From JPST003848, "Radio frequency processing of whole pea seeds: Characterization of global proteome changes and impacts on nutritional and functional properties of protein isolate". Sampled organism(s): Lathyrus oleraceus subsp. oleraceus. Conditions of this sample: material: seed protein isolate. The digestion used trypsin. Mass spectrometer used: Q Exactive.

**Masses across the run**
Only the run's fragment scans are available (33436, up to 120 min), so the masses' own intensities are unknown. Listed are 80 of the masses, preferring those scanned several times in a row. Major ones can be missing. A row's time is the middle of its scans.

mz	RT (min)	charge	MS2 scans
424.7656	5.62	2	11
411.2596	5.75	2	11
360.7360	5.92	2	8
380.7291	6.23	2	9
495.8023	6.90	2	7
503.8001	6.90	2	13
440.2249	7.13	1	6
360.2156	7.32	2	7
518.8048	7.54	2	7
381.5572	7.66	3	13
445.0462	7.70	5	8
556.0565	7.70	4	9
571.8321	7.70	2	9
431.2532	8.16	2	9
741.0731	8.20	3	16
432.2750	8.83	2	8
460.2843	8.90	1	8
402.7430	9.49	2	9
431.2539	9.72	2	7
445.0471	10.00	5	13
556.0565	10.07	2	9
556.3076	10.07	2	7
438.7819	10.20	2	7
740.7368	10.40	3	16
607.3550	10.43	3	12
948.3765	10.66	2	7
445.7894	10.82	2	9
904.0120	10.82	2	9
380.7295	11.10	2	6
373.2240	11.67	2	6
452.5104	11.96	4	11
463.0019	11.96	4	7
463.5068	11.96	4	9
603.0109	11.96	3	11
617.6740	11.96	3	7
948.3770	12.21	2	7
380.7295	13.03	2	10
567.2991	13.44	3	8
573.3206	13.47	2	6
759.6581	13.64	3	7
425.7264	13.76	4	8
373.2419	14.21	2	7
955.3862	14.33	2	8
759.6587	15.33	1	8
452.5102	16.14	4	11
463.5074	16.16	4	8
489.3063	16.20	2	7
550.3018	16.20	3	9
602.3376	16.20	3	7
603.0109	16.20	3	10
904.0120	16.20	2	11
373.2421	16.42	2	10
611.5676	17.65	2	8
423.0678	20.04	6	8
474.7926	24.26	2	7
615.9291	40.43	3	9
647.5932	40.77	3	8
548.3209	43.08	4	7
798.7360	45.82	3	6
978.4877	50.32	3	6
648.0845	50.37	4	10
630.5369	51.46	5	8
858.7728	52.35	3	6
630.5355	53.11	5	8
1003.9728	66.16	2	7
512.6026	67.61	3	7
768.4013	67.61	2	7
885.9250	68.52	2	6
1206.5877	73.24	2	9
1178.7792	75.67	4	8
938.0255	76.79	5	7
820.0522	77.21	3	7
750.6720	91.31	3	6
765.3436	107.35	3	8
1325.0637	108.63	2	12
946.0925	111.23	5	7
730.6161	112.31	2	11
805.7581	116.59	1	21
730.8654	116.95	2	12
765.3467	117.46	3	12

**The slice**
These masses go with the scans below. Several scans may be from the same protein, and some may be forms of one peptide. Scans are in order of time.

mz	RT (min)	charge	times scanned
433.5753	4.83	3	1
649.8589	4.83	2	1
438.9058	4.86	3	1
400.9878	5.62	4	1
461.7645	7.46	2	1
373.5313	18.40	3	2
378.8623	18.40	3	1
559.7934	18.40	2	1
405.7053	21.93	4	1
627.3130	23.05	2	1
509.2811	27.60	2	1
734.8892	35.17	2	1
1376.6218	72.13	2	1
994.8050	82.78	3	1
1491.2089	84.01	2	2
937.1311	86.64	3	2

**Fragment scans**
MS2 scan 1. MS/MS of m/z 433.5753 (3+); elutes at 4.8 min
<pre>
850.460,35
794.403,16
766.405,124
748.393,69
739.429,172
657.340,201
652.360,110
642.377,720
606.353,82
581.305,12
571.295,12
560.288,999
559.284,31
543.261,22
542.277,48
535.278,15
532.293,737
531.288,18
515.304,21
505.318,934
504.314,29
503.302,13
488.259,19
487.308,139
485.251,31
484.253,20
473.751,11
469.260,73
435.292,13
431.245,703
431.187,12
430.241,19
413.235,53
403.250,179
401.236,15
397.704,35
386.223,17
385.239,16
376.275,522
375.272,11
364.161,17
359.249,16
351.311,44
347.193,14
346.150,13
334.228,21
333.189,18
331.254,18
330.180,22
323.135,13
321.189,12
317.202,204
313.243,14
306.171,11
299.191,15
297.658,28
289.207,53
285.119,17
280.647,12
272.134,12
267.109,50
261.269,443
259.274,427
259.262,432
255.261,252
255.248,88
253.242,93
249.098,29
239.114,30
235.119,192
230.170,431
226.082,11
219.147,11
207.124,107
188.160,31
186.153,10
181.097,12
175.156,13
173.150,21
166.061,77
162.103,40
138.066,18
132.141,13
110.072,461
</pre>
Assigned peaks:
ion	m/z
imm H	110.072
internal PH-28	207.124
tag ion	230.170
internal PH	235.119
internal HE-28	239.114
internal HE-18	249.098
internal HE	267.109
a1	289.207
b1	317.202
internal EPH-18	346.150
y1-17	359.249
internal EPH	364.161
y1	376.275
b5^2	397.704
a2	403.250
b2-18	413.235
b2	431.245
y2-18	487.308
y2	505.318
a3	532.293
b3-18	542.277
b3-17	543.261
b3	560.288
y3	642.377
b4	657.340
y4	739.429
a5	766.405
b5	794.403
y5-18	850.460
Top candidate: [TMT6plex]-SNEPHEK[TMT6plex]
Posterior probability: 99%

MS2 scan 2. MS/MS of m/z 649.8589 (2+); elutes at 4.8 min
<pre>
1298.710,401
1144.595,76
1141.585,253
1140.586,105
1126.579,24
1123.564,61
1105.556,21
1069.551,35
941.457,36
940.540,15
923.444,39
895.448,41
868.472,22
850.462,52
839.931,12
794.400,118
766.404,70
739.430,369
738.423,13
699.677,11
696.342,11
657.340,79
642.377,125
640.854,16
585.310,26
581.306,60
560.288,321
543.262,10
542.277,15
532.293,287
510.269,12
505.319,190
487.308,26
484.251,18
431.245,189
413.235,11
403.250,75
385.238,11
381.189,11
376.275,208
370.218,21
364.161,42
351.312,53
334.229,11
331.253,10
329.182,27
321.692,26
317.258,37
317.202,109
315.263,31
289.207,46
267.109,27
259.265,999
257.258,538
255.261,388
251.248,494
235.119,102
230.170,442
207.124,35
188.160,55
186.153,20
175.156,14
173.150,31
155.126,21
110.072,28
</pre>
The same neutral mass as scan 1, at another charge and at about the same time. Recurring here: that scan's b2, b3, b4, b5, y1, y2, y3 and y4.
Assigned peaks:
ion	m/z
imm H	110.072
tag ion	230.170
a1	289.207
b1	317.202
internal EPH	364.161
y4^2	370.218
y1	376.275
a2	403.250
b2-18	413.235
b2	431.245
y2-18	487.308
y2	505.319
a3	532.293
b3-18	542.277
b3-17	543.262
b3	560.288
p-18^2	640.854
y3	642.377
b4	657.340
y4	739.430
a5	766.404
b5	794.400
y5-18	850.462
y5	868.472
a6	895.448
b6	923.444
p	1298.710
Top candidate: [TMT6plex]-SNEPHEK[TMT6plex]
Posterior probability: 99%

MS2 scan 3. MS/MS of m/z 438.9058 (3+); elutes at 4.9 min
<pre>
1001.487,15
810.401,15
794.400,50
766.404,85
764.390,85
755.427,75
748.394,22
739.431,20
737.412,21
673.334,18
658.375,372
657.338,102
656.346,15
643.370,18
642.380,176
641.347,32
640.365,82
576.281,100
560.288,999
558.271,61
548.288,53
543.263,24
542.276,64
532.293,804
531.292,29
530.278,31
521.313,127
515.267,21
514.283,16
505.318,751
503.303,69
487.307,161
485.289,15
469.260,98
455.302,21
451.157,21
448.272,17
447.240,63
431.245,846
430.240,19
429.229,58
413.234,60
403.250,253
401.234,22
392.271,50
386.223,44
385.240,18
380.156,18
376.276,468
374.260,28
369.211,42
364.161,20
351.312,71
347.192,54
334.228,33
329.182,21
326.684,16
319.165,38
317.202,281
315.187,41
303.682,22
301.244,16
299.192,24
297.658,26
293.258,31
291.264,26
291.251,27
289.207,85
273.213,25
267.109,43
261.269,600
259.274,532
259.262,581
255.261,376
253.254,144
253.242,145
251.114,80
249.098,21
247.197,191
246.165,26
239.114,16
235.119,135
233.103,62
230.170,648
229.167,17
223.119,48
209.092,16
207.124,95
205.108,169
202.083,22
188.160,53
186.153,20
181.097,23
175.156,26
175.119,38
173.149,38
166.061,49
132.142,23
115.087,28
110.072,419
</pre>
Compared with scan 1, this peptide measures about 15.99 Da heavier. The peaks in common include that scan's b1, b2, b3, b4, y1 and y2. Moved by the same mass: that scan's b5 to 810.401, y3 to 658.375, y4 to 755.427.
Assigned peaks:
ion	m/z
imm H	110.072
internal PH[Oxidation]-28	223.119
tag ion	230.170
internal PH[Oxidation]	251.114
a1	289.207
b1	317.202
y4-18^2	369.211
y1	376.276
internal EPH[Oxidation]	380.156
a2	403.250
b2-18	413.234
b2	431.245
y2-18	487.307
y2	505.318
a3	532.293
b3-18	542.276
b3-17	543.263
b3	560.288
y3-18	640.365
y3-17	641.347
b4	657.338
y3	658.375
y4-18	737.412
y4	755.427
b5	810.401
Top candidate: [TMT6plex]-SNEPH[Oxidation]EK[TMT6plex]
Posterior probability: 70%

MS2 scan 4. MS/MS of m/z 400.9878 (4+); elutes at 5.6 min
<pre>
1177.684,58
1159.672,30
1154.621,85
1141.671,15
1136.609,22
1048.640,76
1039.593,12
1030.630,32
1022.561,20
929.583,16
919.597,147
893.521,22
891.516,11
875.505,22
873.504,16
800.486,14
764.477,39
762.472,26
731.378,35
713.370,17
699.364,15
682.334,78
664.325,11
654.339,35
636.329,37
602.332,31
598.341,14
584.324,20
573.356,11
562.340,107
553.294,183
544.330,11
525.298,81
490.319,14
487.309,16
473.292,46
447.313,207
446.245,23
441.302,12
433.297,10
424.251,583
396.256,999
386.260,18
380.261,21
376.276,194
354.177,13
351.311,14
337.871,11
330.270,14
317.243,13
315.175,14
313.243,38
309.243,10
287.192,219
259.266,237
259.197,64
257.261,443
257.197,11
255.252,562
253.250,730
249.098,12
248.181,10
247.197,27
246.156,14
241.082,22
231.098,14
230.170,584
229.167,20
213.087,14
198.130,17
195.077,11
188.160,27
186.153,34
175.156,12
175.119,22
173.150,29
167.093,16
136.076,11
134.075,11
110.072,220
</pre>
Assigned peaks:
ion	m/z
imm H	110.072
tag ion	230.170
a1	259.197
b1	287.192
y1	376.276
a2	396.256
b2	424.251
y2	447.313
internal K[TMT6plex]D	473.292
internal EK[TMT6plex]	487.309
a3	525.298
y3-18	544.330
b3	553.294
y3	562.340
internal EK[TMT6plex]D-18	584.324
internal EK[TMT6plex]D	602.332
a4	654.339
b4-18	664.325
b4	682.334
internal EEK[TMT6plex]D	731.378
y4	919.597
b5-17	1022.561
y5-18	1030.630
b5	1039.593
y5	1048.640
b6-18	1136.609
b6	1154.621
y6-18	1159.672
y6	1177.684
Top candidate: [TMT6plex]-GHEEK[TMT6plex]DAK[TMT6plex]
Posterior probability: 99%

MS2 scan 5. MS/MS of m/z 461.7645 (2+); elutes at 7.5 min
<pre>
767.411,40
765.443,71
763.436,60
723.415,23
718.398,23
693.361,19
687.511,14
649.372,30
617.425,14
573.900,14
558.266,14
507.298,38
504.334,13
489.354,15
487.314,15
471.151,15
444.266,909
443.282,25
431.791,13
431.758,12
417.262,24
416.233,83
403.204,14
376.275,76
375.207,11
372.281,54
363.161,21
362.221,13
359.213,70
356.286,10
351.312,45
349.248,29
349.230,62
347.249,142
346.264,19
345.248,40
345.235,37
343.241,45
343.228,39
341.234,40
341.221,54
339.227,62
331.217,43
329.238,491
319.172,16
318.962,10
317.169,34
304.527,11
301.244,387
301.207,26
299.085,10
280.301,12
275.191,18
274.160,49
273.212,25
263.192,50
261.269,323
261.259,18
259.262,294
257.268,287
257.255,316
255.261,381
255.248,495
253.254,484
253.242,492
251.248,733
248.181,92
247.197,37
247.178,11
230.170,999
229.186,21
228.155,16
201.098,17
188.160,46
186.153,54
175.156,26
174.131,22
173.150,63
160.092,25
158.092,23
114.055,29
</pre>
Assigned peaks: no assignments
Top candidate: no reliable match

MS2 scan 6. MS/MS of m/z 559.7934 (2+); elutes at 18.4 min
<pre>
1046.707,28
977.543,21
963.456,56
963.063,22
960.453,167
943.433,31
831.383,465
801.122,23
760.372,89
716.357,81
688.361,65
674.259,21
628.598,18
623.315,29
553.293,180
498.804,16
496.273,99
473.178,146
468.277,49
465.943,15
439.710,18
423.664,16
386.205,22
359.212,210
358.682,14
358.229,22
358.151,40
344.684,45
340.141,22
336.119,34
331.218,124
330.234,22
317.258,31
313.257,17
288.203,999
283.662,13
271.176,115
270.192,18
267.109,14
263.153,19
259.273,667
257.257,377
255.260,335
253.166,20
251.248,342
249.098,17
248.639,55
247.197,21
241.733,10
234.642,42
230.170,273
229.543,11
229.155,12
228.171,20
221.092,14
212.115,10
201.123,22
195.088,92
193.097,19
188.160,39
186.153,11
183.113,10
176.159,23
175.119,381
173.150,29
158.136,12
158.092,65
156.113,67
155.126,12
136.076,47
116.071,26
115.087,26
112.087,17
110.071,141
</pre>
Assigned peaks:
ion	m/z
imm H	110.071
imm R-17	112.087
imm Y	136.076
y1-17	158.092
y1	175.119
internal GY-28	193.097
internal HG	195.088
internal GY	221.092
tag ion	230.170
y2-18	270.192
y2-17	271.176
y2	288.203
a1	331.218
internal GYD	336.119
internal HGY	358.151
b4^2	358.682
b1	359.212
y3-17	386.205
a2	468.277
internal HGYD	473.178
b2	496.273
b3	553.293
y5	623.315
a4	688.361
b4	716.357
y6	760.372
b5	831.383
Top candidate: [TMT6plex]-EHGYDLR
Posterior probability: 98%

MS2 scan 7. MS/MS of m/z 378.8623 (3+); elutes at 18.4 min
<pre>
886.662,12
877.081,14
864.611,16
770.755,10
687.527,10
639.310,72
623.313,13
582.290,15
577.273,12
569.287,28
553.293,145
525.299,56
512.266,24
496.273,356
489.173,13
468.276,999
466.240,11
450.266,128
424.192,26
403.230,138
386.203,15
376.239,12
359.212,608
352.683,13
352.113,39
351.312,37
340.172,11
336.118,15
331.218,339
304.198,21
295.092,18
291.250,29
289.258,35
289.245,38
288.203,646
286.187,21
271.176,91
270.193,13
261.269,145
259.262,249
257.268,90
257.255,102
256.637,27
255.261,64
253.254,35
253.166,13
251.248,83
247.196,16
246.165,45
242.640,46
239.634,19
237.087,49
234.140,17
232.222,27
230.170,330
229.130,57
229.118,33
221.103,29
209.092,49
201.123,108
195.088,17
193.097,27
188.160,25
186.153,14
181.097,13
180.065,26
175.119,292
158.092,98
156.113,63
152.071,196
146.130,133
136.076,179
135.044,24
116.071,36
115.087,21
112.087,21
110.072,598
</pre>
Assigned peaks:
ion	m/z
imm H	110.072
imm R-17	112.087
imm Y	136.076
y1-17	158.092
y1	175.119
internal DL-28	201.123
internal DL	229.118
tag ion	230.170
b2^2	256.637
y2-18	270.193
y2-17	271.176
y2	288.203
a1	331.218
internal GYD	336.118
b1	359.212
y3-17	386.203
y3	403.230
b5^2	424.192
internal H[Oxidation]GYD	489.173
b2	512.266
b3	569.287
y5	623.313
Top candidate: [TMT6plex]-EH[Oxidation]GYDLR
Posterior probability: 40%

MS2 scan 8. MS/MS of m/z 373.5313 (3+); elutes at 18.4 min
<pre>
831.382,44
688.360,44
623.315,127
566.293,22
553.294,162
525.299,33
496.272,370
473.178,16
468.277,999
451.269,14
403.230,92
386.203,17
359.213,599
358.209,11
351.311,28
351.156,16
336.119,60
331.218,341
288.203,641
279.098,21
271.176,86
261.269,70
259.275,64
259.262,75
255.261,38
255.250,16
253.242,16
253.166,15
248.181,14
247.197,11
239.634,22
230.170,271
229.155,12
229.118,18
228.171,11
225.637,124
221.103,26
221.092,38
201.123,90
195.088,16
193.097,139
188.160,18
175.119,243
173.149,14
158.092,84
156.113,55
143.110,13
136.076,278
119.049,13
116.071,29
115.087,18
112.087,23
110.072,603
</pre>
Same neutral mass as scan 6, at another charge and at about the same time. Shared peaks include that scan's b1, b2, b3, b5, y1, y2 and y5.
Assigned peaks:
ion	m/z
imm H	110.072
imm R-17	112.087
imm Y	136.076
y1-17	158.092
y1	175.119
internal GY-28	193.097
internal HG	195.088
internal DL-28	201.123
internal GY	221.092
internal DL	229.118
tag ion	230.170
b2-18^2	239.634
y2-17	271.176
internal YD	279.098
y2	288.203
a1	331.218
internal GYD	336.119
b1	359.213
y3-17	386.203
y3	403.230
a2	468.277
internal HGYD	473.178
b2	496.272
a3	525.299
b3	553.294
y4	566.293
y5	623.315
b5	831.382
Top candidate: [TMT6plex]-EHGYDLR
Posterior probability: 99%

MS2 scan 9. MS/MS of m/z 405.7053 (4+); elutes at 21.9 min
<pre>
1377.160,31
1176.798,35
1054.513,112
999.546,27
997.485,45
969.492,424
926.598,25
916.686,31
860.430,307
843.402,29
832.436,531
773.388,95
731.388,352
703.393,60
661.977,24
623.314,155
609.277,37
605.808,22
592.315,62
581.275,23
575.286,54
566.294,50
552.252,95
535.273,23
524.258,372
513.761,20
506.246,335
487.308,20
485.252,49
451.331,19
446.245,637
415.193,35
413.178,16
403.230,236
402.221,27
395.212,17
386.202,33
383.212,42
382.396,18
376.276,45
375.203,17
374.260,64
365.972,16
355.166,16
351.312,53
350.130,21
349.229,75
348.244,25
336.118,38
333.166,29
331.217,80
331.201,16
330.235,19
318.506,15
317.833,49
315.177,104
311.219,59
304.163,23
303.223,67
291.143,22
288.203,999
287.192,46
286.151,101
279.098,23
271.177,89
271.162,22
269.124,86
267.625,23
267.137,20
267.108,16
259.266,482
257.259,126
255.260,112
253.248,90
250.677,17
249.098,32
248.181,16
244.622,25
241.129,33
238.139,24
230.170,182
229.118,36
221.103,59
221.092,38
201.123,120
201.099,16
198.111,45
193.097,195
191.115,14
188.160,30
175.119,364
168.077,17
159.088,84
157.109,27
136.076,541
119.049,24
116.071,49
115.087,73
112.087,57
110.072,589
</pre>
Against scan 6, this peptide measures about 501.22 Da heavier. Shared peaks include that scan's y1, y2 and y5. Moved by the same mass: scan 6's b1 to 860.430 (b5 here), b2 to 997.485 (b6 here), b3 to 1054.513 (b7 here).
Assigned peaks:
ion	m/z
imm H	110.072
imm R-17	112.087
imm Y	136.076
y1-18	157.109
y1	175.119
internal GY-28	193.097
internal DL-28	201.123
internal GY	221.092
internal DL	229.118
tag ion	230.170
internal EH-18	249.098
internal EH	267.108
y2-17	271.177
internal YD	279.098
internal ER	286.151
y2	288.203
a1	303.223
b1	331.217
b6^3	333.166
internal GYD	336.118
y3-17	386.202
y3	403.230
internal ERE	415.193
b2	446.245
internal EREH	552.252
y4	566.294
b3	575.286
y5	623.314
a4	703.393
b4	731.388
a5	832.436
b5-17	843.402
b5	860.430
a6	969.492
b6	997.485
b7	1054.513
Top candidate: [TMT6plex]-TN[Deamidated]EREHGYDLR
Posterior probability: 99%

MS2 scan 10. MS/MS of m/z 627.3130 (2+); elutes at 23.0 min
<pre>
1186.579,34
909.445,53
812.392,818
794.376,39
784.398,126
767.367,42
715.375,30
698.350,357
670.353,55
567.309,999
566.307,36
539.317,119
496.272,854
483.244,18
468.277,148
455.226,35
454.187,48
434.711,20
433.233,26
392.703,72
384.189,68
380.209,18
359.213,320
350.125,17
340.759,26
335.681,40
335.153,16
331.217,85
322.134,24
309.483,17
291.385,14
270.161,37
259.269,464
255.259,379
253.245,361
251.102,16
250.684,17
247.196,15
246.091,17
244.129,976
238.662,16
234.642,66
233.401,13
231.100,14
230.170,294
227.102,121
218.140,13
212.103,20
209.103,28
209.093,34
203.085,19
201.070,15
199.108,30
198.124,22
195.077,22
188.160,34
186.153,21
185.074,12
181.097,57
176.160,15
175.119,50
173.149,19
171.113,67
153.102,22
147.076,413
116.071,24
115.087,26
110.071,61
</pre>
Assigned peaks:
ion	m/z
imm H	110.071
y1	147.076
internal PT-28	171.113
internal PT-18	181.097
internal PT	199.108
internal AM	203.085
internal HA	209.103
internal NP	212.103
y2-17	227.102
tag ion	230.170
y2	244.129
internal MN	246.091
a1	331.217
b1	359.213
internal HAMN	454.187
b6^2	455.226
a2	468.277
b2	496.272
a3	539.317
b3	567.309
a4	670.353
b4	698.350
a5	784.398
b5-18	794.376
b5	812.392
b6	909.445
Top candidate: [TMT6plex]-EHAMNPTPQ
Posterior probability: 99%

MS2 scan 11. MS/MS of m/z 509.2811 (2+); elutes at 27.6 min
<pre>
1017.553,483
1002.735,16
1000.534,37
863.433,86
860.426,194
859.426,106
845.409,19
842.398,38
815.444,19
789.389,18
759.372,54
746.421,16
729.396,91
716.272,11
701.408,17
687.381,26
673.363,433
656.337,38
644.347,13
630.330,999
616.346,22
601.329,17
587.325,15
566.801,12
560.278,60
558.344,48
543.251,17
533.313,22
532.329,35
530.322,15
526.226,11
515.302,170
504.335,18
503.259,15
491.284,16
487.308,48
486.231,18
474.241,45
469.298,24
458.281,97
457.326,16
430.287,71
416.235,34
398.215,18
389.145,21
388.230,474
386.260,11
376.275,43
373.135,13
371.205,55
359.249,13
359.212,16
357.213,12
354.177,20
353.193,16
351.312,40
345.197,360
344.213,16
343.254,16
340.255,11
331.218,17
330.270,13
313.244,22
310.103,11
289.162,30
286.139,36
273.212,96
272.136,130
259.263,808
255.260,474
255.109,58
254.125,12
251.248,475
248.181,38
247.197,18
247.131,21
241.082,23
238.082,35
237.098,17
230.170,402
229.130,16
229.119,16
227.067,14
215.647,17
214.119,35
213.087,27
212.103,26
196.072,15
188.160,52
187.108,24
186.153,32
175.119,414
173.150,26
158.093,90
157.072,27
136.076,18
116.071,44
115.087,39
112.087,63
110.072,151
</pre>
Assigned peaks:
ion	m/z
imm R-17	112.087
y1-17	158.093
y1	175.119
internal VN	214.119
tag ion	230.170
y2-17	272.136
internal IGD	286.139
y2	289.162
b1	345.197
y3-17	371.205
y3	388.230
a2	430.287
b2	458.281
y4-17	486.231
a3	487.308
y4	503.259
b3	515.302
y5-17	543.251
y5	560.278
b4	630.330
y6-17	656.337
y6	673.363
a5	701.408
b5	729.396
p	1017.553
Top candidate: [TMT6plex]-DIGDVNR
Posterior probability: 99%

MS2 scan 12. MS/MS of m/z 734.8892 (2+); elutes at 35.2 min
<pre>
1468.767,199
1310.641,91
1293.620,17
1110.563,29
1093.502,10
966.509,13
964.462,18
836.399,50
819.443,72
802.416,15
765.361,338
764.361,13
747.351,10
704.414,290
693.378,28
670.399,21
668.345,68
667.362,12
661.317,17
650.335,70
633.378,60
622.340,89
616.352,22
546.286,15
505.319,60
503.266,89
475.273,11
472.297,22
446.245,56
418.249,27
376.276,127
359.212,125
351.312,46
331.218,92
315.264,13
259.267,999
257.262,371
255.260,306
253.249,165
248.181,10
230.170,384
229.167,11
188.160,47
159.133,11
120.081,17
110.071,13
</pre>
Assigned peaks:
ion	m/z
imm F	120.081
tag ion	230.170
a1	331.218
b1	359.212
y1	376.276
a2	418.249
b2	446.245
a3	475.273
b3	503.266
y2	505.319
y3-17	616.352
a4	622.340
y3	633.378
b4	650.335
y4	704.414
b5-18	747.351
b5	765.361
y5-17	802.416
y5	819.443
b6	836.399
b7	964.462
y6	966.509
b8	1093.502
y8	1110.563
p	1468.767
Top candidate: [TMT6plex]-ESGFN[Deamidated]AQEK[TMT6plex]
Posterior probability: 99%

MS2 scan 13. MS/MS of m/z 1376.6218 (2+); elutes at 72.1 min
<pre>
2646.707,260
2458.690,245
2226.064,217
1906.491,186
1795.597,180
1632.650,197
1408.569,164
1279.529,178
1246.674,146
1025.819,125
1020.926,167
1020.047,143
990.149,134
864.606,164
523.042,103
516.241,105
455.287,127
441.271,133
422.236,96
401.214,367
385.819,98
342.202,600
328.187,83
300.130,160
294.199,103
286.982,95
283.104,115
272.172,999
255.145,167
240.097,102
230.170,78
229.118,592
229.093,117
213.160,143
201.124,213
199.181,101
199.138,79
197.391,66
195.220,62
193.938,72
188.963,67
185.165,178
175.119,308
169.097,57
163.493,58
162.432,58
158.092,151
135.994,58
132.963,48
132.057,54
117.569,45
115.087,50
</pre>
Assigned peaks:
ion	m/z
y1-17	158.092
y1	175.119
internal LV-28	185.165
a2	201.124
internal LV	213.160
internal NN	229.093
b2	229.118
y2-17	255.145
y2	272.172
internal NNA	300.130
b3	342.202
y3	401.214
internal DILV	441.271
b4	455.287
y4	516.241
y11	1279.529
y12	1408.569
Top candidate: IDILVNNAAEQYEC[+45.9877]GSVEEIDEPR
Posterior probability: 90%

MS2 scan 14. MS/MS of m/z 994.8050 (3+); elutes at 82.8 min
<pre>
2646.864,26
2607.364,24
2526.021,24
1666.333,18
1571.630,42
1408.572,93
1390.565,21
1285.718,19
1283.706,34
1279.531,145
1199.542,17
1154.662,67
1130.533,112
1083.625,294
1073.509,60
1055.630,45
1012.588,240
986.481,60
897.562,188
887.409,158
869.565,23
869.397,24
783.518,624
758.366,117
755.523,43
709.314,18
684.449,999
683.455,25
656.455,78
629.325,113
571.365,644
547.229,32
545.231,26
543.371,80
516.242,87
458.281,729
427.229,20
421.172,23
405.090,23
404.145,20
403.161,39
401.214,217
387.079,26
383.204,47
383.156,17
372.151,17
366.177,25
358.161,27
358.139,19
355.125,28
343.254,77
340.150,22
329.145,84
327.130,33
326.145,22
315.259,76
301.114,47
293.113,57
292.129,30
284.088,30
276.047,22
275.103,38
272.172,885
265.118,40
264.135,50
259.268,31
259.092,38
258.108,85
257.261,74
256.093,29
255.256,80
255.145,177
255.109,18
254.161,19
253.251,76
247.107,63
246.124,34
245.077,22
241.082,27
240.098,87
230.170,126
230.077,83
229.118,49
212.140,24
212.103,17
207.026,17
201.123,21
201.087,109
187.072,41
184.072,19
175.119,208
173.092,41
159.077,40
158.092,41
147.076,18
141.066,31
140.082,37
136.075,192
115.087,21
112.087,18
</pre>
Against scan 13, the neutral mass is about 230.16 Da heavier. Recurring here: scan 13's y1, y2, y3, y4, y11 and y12.
Assigned peaks:
ion	m/z
imm R-17	112.087
imm Y	136.075
y1-17	158.092
internal N[+0.9840]A-28	159.077
internal AE-28	173.092
y1	175.119
internal N[+0.9840]A	187.072
internal AE	201.087
internal DI-28	201.123
internal C[+45.9877]G	207.026
internal DI	229.118
internal NN[+0.9840]	230.077
tag ion	230.170
internal EQ-18	240.098
internal EE-18	241.082
internal DE	245.077
y2-18	254.161
y2-17	255.145
internal EQ	258.108
internal EE	259.092
internal QY-28	264.135
internal YE-28	265.118
y2	272.172
internal YE-18	275.103
internal QY	292.129
internal YE	293.113
internal NN[+0.9840]A	301.114
a1	315.259
internal VNN[+0.9840]	329.145
internal VEE-18	340.150
b1	343.254
internal VEE	358.161
internal NN[+0.9840]AA	372.151
y3-18	383.204
y3	401.214
internal EQY-18	403.161
internal EQY	421.172
b2	458.281
y4	516.242
a3	543.371
b3	571.365
y5	629.325
a4	656.455
b4	684.449
a5	755.523
y6	758.366
b5	783.518
y7-18	869.397
a6	869.565
y7	887.409
b6	897.562
y8	986.481
b7	1012.588
a8	1055.630
y9	1073.509
b8	1083.625
y10	1130.533
b9	1154.662
y11	1279.531
b10	1283.706
y12-18	1390.565
y12	1408.572
y13	1571.630
Top candidate: [+229.1629]-IDILVNN[+0.9840]AAEQYEC[+45.9877]GSVEEIDEPR
Posterior probability: 90%

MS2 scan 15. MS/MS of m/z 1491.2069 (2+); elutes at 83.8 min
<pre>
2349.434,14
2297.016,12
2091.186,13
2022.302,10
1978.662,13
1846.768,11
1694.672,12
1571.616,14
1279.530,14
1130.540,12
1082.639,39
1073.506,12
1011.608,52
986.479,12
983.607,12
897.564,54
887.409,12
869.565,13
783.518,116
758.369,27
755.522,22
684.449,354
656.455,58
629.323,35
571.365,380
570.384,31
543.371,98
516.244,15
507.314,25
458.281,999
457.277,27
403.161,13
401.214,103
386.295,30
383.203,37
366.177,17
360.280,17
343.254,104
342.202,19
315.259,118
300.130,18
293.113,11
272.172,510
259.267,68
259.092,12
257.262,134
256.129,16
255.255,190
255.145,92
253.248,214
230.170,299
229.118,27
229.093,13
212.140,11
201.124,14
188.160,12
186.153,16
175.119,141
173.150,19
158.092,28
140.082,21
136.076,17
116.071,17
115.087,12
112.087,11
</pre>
Against scan 13, the neutral mass is about 229.17 Da heavier. The peaks in common include scan 13's y1, y2, y3, y4 and y11. Moved by the same mass: scan 13's b2 to 458.281, b3 to 571.365, b4 to 684.449.
Assigned peaks:
ion	m/z
imm R-17	112.087
imm Y	136.076
y1-17	158.092
y1	175.119
internal DI-28	201.124
internal NN	229.093
internal DI	229.118
tag ion	230.170
y2-17	255.145
internal EE	259.092
y2	272.172
internal YE	293.113
internal NNA	300.130
a1	315.259
internal DIL	342.202
b1	343.254
y3-18	383.203
y3	401.214
b2	458.281
y4	516.244
a3	543.371
b3	571.365
y5	629.323
a4	656.455
b4	684.449
a5	755.522
y6	758.369
b5	783.518
a6	869.565
y7	887.409
b6	897.564
a7	983.607
y8	986.479
b7	1011.608
y9	1073.506
b8	1082.639
y10	1130.540
y11	1279.530
Top candidate: [+229.1629]-IDILVNNAAEQYEC[+45.9877]GSVEEIDEPR
Posterior probability: 90%

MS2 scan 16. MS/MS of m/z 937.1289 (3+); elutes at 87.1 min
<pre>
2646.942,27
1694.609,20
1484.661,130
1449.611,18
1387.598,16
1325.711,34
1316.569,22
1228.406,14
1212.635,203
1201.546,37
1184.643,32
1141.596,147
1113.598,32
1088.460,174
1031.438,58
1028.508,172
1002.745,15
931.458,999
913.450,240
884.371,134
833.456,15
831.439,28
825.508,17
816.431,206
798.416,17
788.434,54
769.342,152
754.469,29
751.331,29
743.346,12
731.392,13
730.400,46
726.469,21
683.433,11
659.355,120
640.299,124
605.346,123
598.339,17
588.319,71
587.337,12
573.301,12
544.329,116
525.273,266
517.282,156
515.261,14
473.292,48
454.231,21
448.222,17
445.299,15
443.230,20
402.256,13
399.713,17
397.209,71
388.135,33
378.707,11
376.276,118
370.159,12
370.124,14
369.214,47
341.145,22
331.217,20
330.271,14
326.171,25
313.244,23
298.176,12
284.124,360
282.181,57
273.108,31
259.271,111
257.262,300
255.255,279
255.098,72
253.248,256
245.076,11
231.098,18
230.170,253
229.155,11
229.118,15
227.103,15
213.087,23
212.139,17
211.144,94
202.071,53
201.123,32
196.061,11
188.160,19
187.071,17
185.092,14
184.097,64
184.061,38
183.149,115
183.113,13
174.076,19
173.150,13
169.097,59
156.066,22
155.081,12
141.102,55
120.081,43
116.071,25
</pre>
Assigned peaks:
ion	m/z
imm F	120.081
internal PA-28	141.102
internal PA	169.097
internal PL-28	183.149
internal DP-28	185.092
internal AD	187.071
internal DL-28	201.123
internal PL	211.144
internal DP	213.087
internal DL	229.118
tag ion	230.170
internal DE	245.076
internal PLA	282.181
internal PAD	284.124
internal DPL	326.171
b1	331.217
y1	376.276
internal DPLA	397.209
b5-18^2	399.713
b2	402.256
internal PADLG	454.231
b3	517.282
y2	525.273
b4	588.319
y3	640.299
y4-18	751.331
y4	769.342
a5	788.434
b5-18	798.416
b5	816.431
y5	884.371
b6-18	913.450
b6	931.458
b7	1028.508
y6	1031.438
y7	1088.460
a8	1113.598
b8	1141.596
a9	1184.643
y8	1201.546
b9	1212.635
y9	1316.569
b10	1325.711
y10	1387.598
y11	1484.661
Top candidate: [+229.1629]-TADAK[+100.0160]DPLAIPADLGFDEDC[+45.9877]K[+229.1629]
Posterior probability: 40%

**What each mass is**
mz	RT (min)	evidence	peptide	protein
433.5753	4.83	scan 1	[TMT6plex]-SNEPHEK[TMT6plex]	Late embryogenesis abundant protein ECP63-like domain-containing protein (A0A9D4XRX4)
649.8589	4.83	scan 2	[TMT6plex]-SNEPHEK[TMT6plex]	Late embryogenesis abundant protein ECP63-like domain-containing protein (A0A9D4XRX4)
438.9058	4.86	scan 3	[TMT6plex]-SNEPH[Oxidation]EK[TMT6plex] (uncertain)	Late embryogenesis abundant protein ECP63-like domain-containing protein (A0A9D4XRX4), if the peptide is right
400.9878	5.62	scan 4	[TMT6plex]-GHEEK[TMT6plex]DAK[TMT6plex]	NADPH-dependent aldehyde reductase 1 (A0A9D4XPH4)
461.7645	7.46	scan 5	unassigned	-
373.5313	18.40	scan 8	[TMT6plex]-EHGYDLR	Late embryogenesis abundant protein ECP63-like domain-containing protein (A0A9D4XRX4)
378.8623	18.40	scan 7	[TMT6plex]-EH[Oxidation]GYDLR (only a guess)	Late embryogenesis abundant protein ECP63-like domain-containing protein (A0A9D4XRX4), if the peptide is right
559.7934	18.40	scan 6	[TMT6plex]-EHGYDLR	Late embryogenesis abundant protein ECP63-like domain-containing protein (A0A9D4XRX4)
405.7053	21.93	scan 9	[TMT6plex]-TN[Deamidated]EREHGYDLR	Late embryogenesis abundant protein ECP63-like domain-containing protein (A0A9D4XRX4)
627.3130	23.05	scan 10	[TMT6plex]-EHAMNPTPQ	NADPH-dependent aldehyde reductase 1 (A0A9D4XPH4)
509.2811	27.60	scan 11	[TMT6plex]-DIGDVNR	Late embryogenesis abundant protein ECP63-like domain-containing protein (A0A9D4XRX4)
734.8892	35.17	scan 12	[TMT6plex]-ESGFN[Deamidated]AQEK[TMT6plex]	Late embryogenesis abundant protein ECP63-like domain-containing protein (A0A9D4XRX4)
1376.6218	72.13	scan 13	IDILVNNAAEQYEC[+45.9877]GSVEEIDEPR	NADPH-dependent aldehyde reductase 1 (A0A9D4XPH4)
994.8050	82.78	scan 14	[+229.1629]-IDILVNN[+0.9840]AAEQYEC[+45.9877]GSVEEIDEPR	NADPH-dependent aldehyde reductase 1 (A0A9D4XPH4)
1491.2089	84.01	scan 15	[+229.1629]-IDILVNNAAEQYEC[+45.9877]GSVEEIDEPR	NADPH-dependent aldehyde reductase 1 (A0A9D4XPH4)
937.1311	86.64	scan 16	[+229.1629]-TADAK[+100.0160]DPLAIPADLGFDEDC[+45.9877]K[+229.1629] (only a guess)	NADPH-dependent aldehyde reductase 1 (A0A9D4XPH4), if the peptide is right

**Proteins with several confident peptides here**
- Scans 1, 2, 6, 8, 9, 11 and 12: 5 peptides of Late embryogenesis abundant protein ECP63-like domain-containing protein (KIW84_031478, A0A9D4XRX4). These scans cover residues 22-39, 68-76 and 96-102 of its 426 residues. Scans 3 and 7 may belong here too.
- Scans 4, 10, 13, 14 and 15: 3 peptides of NADPH-dependent aldehyde reductase 1 (KIW84_030484, A0A9D4XPH4). These scans cover residues 20-28, 76-83 and 127-150 of its 293 residues. Scan 16 may belong here too.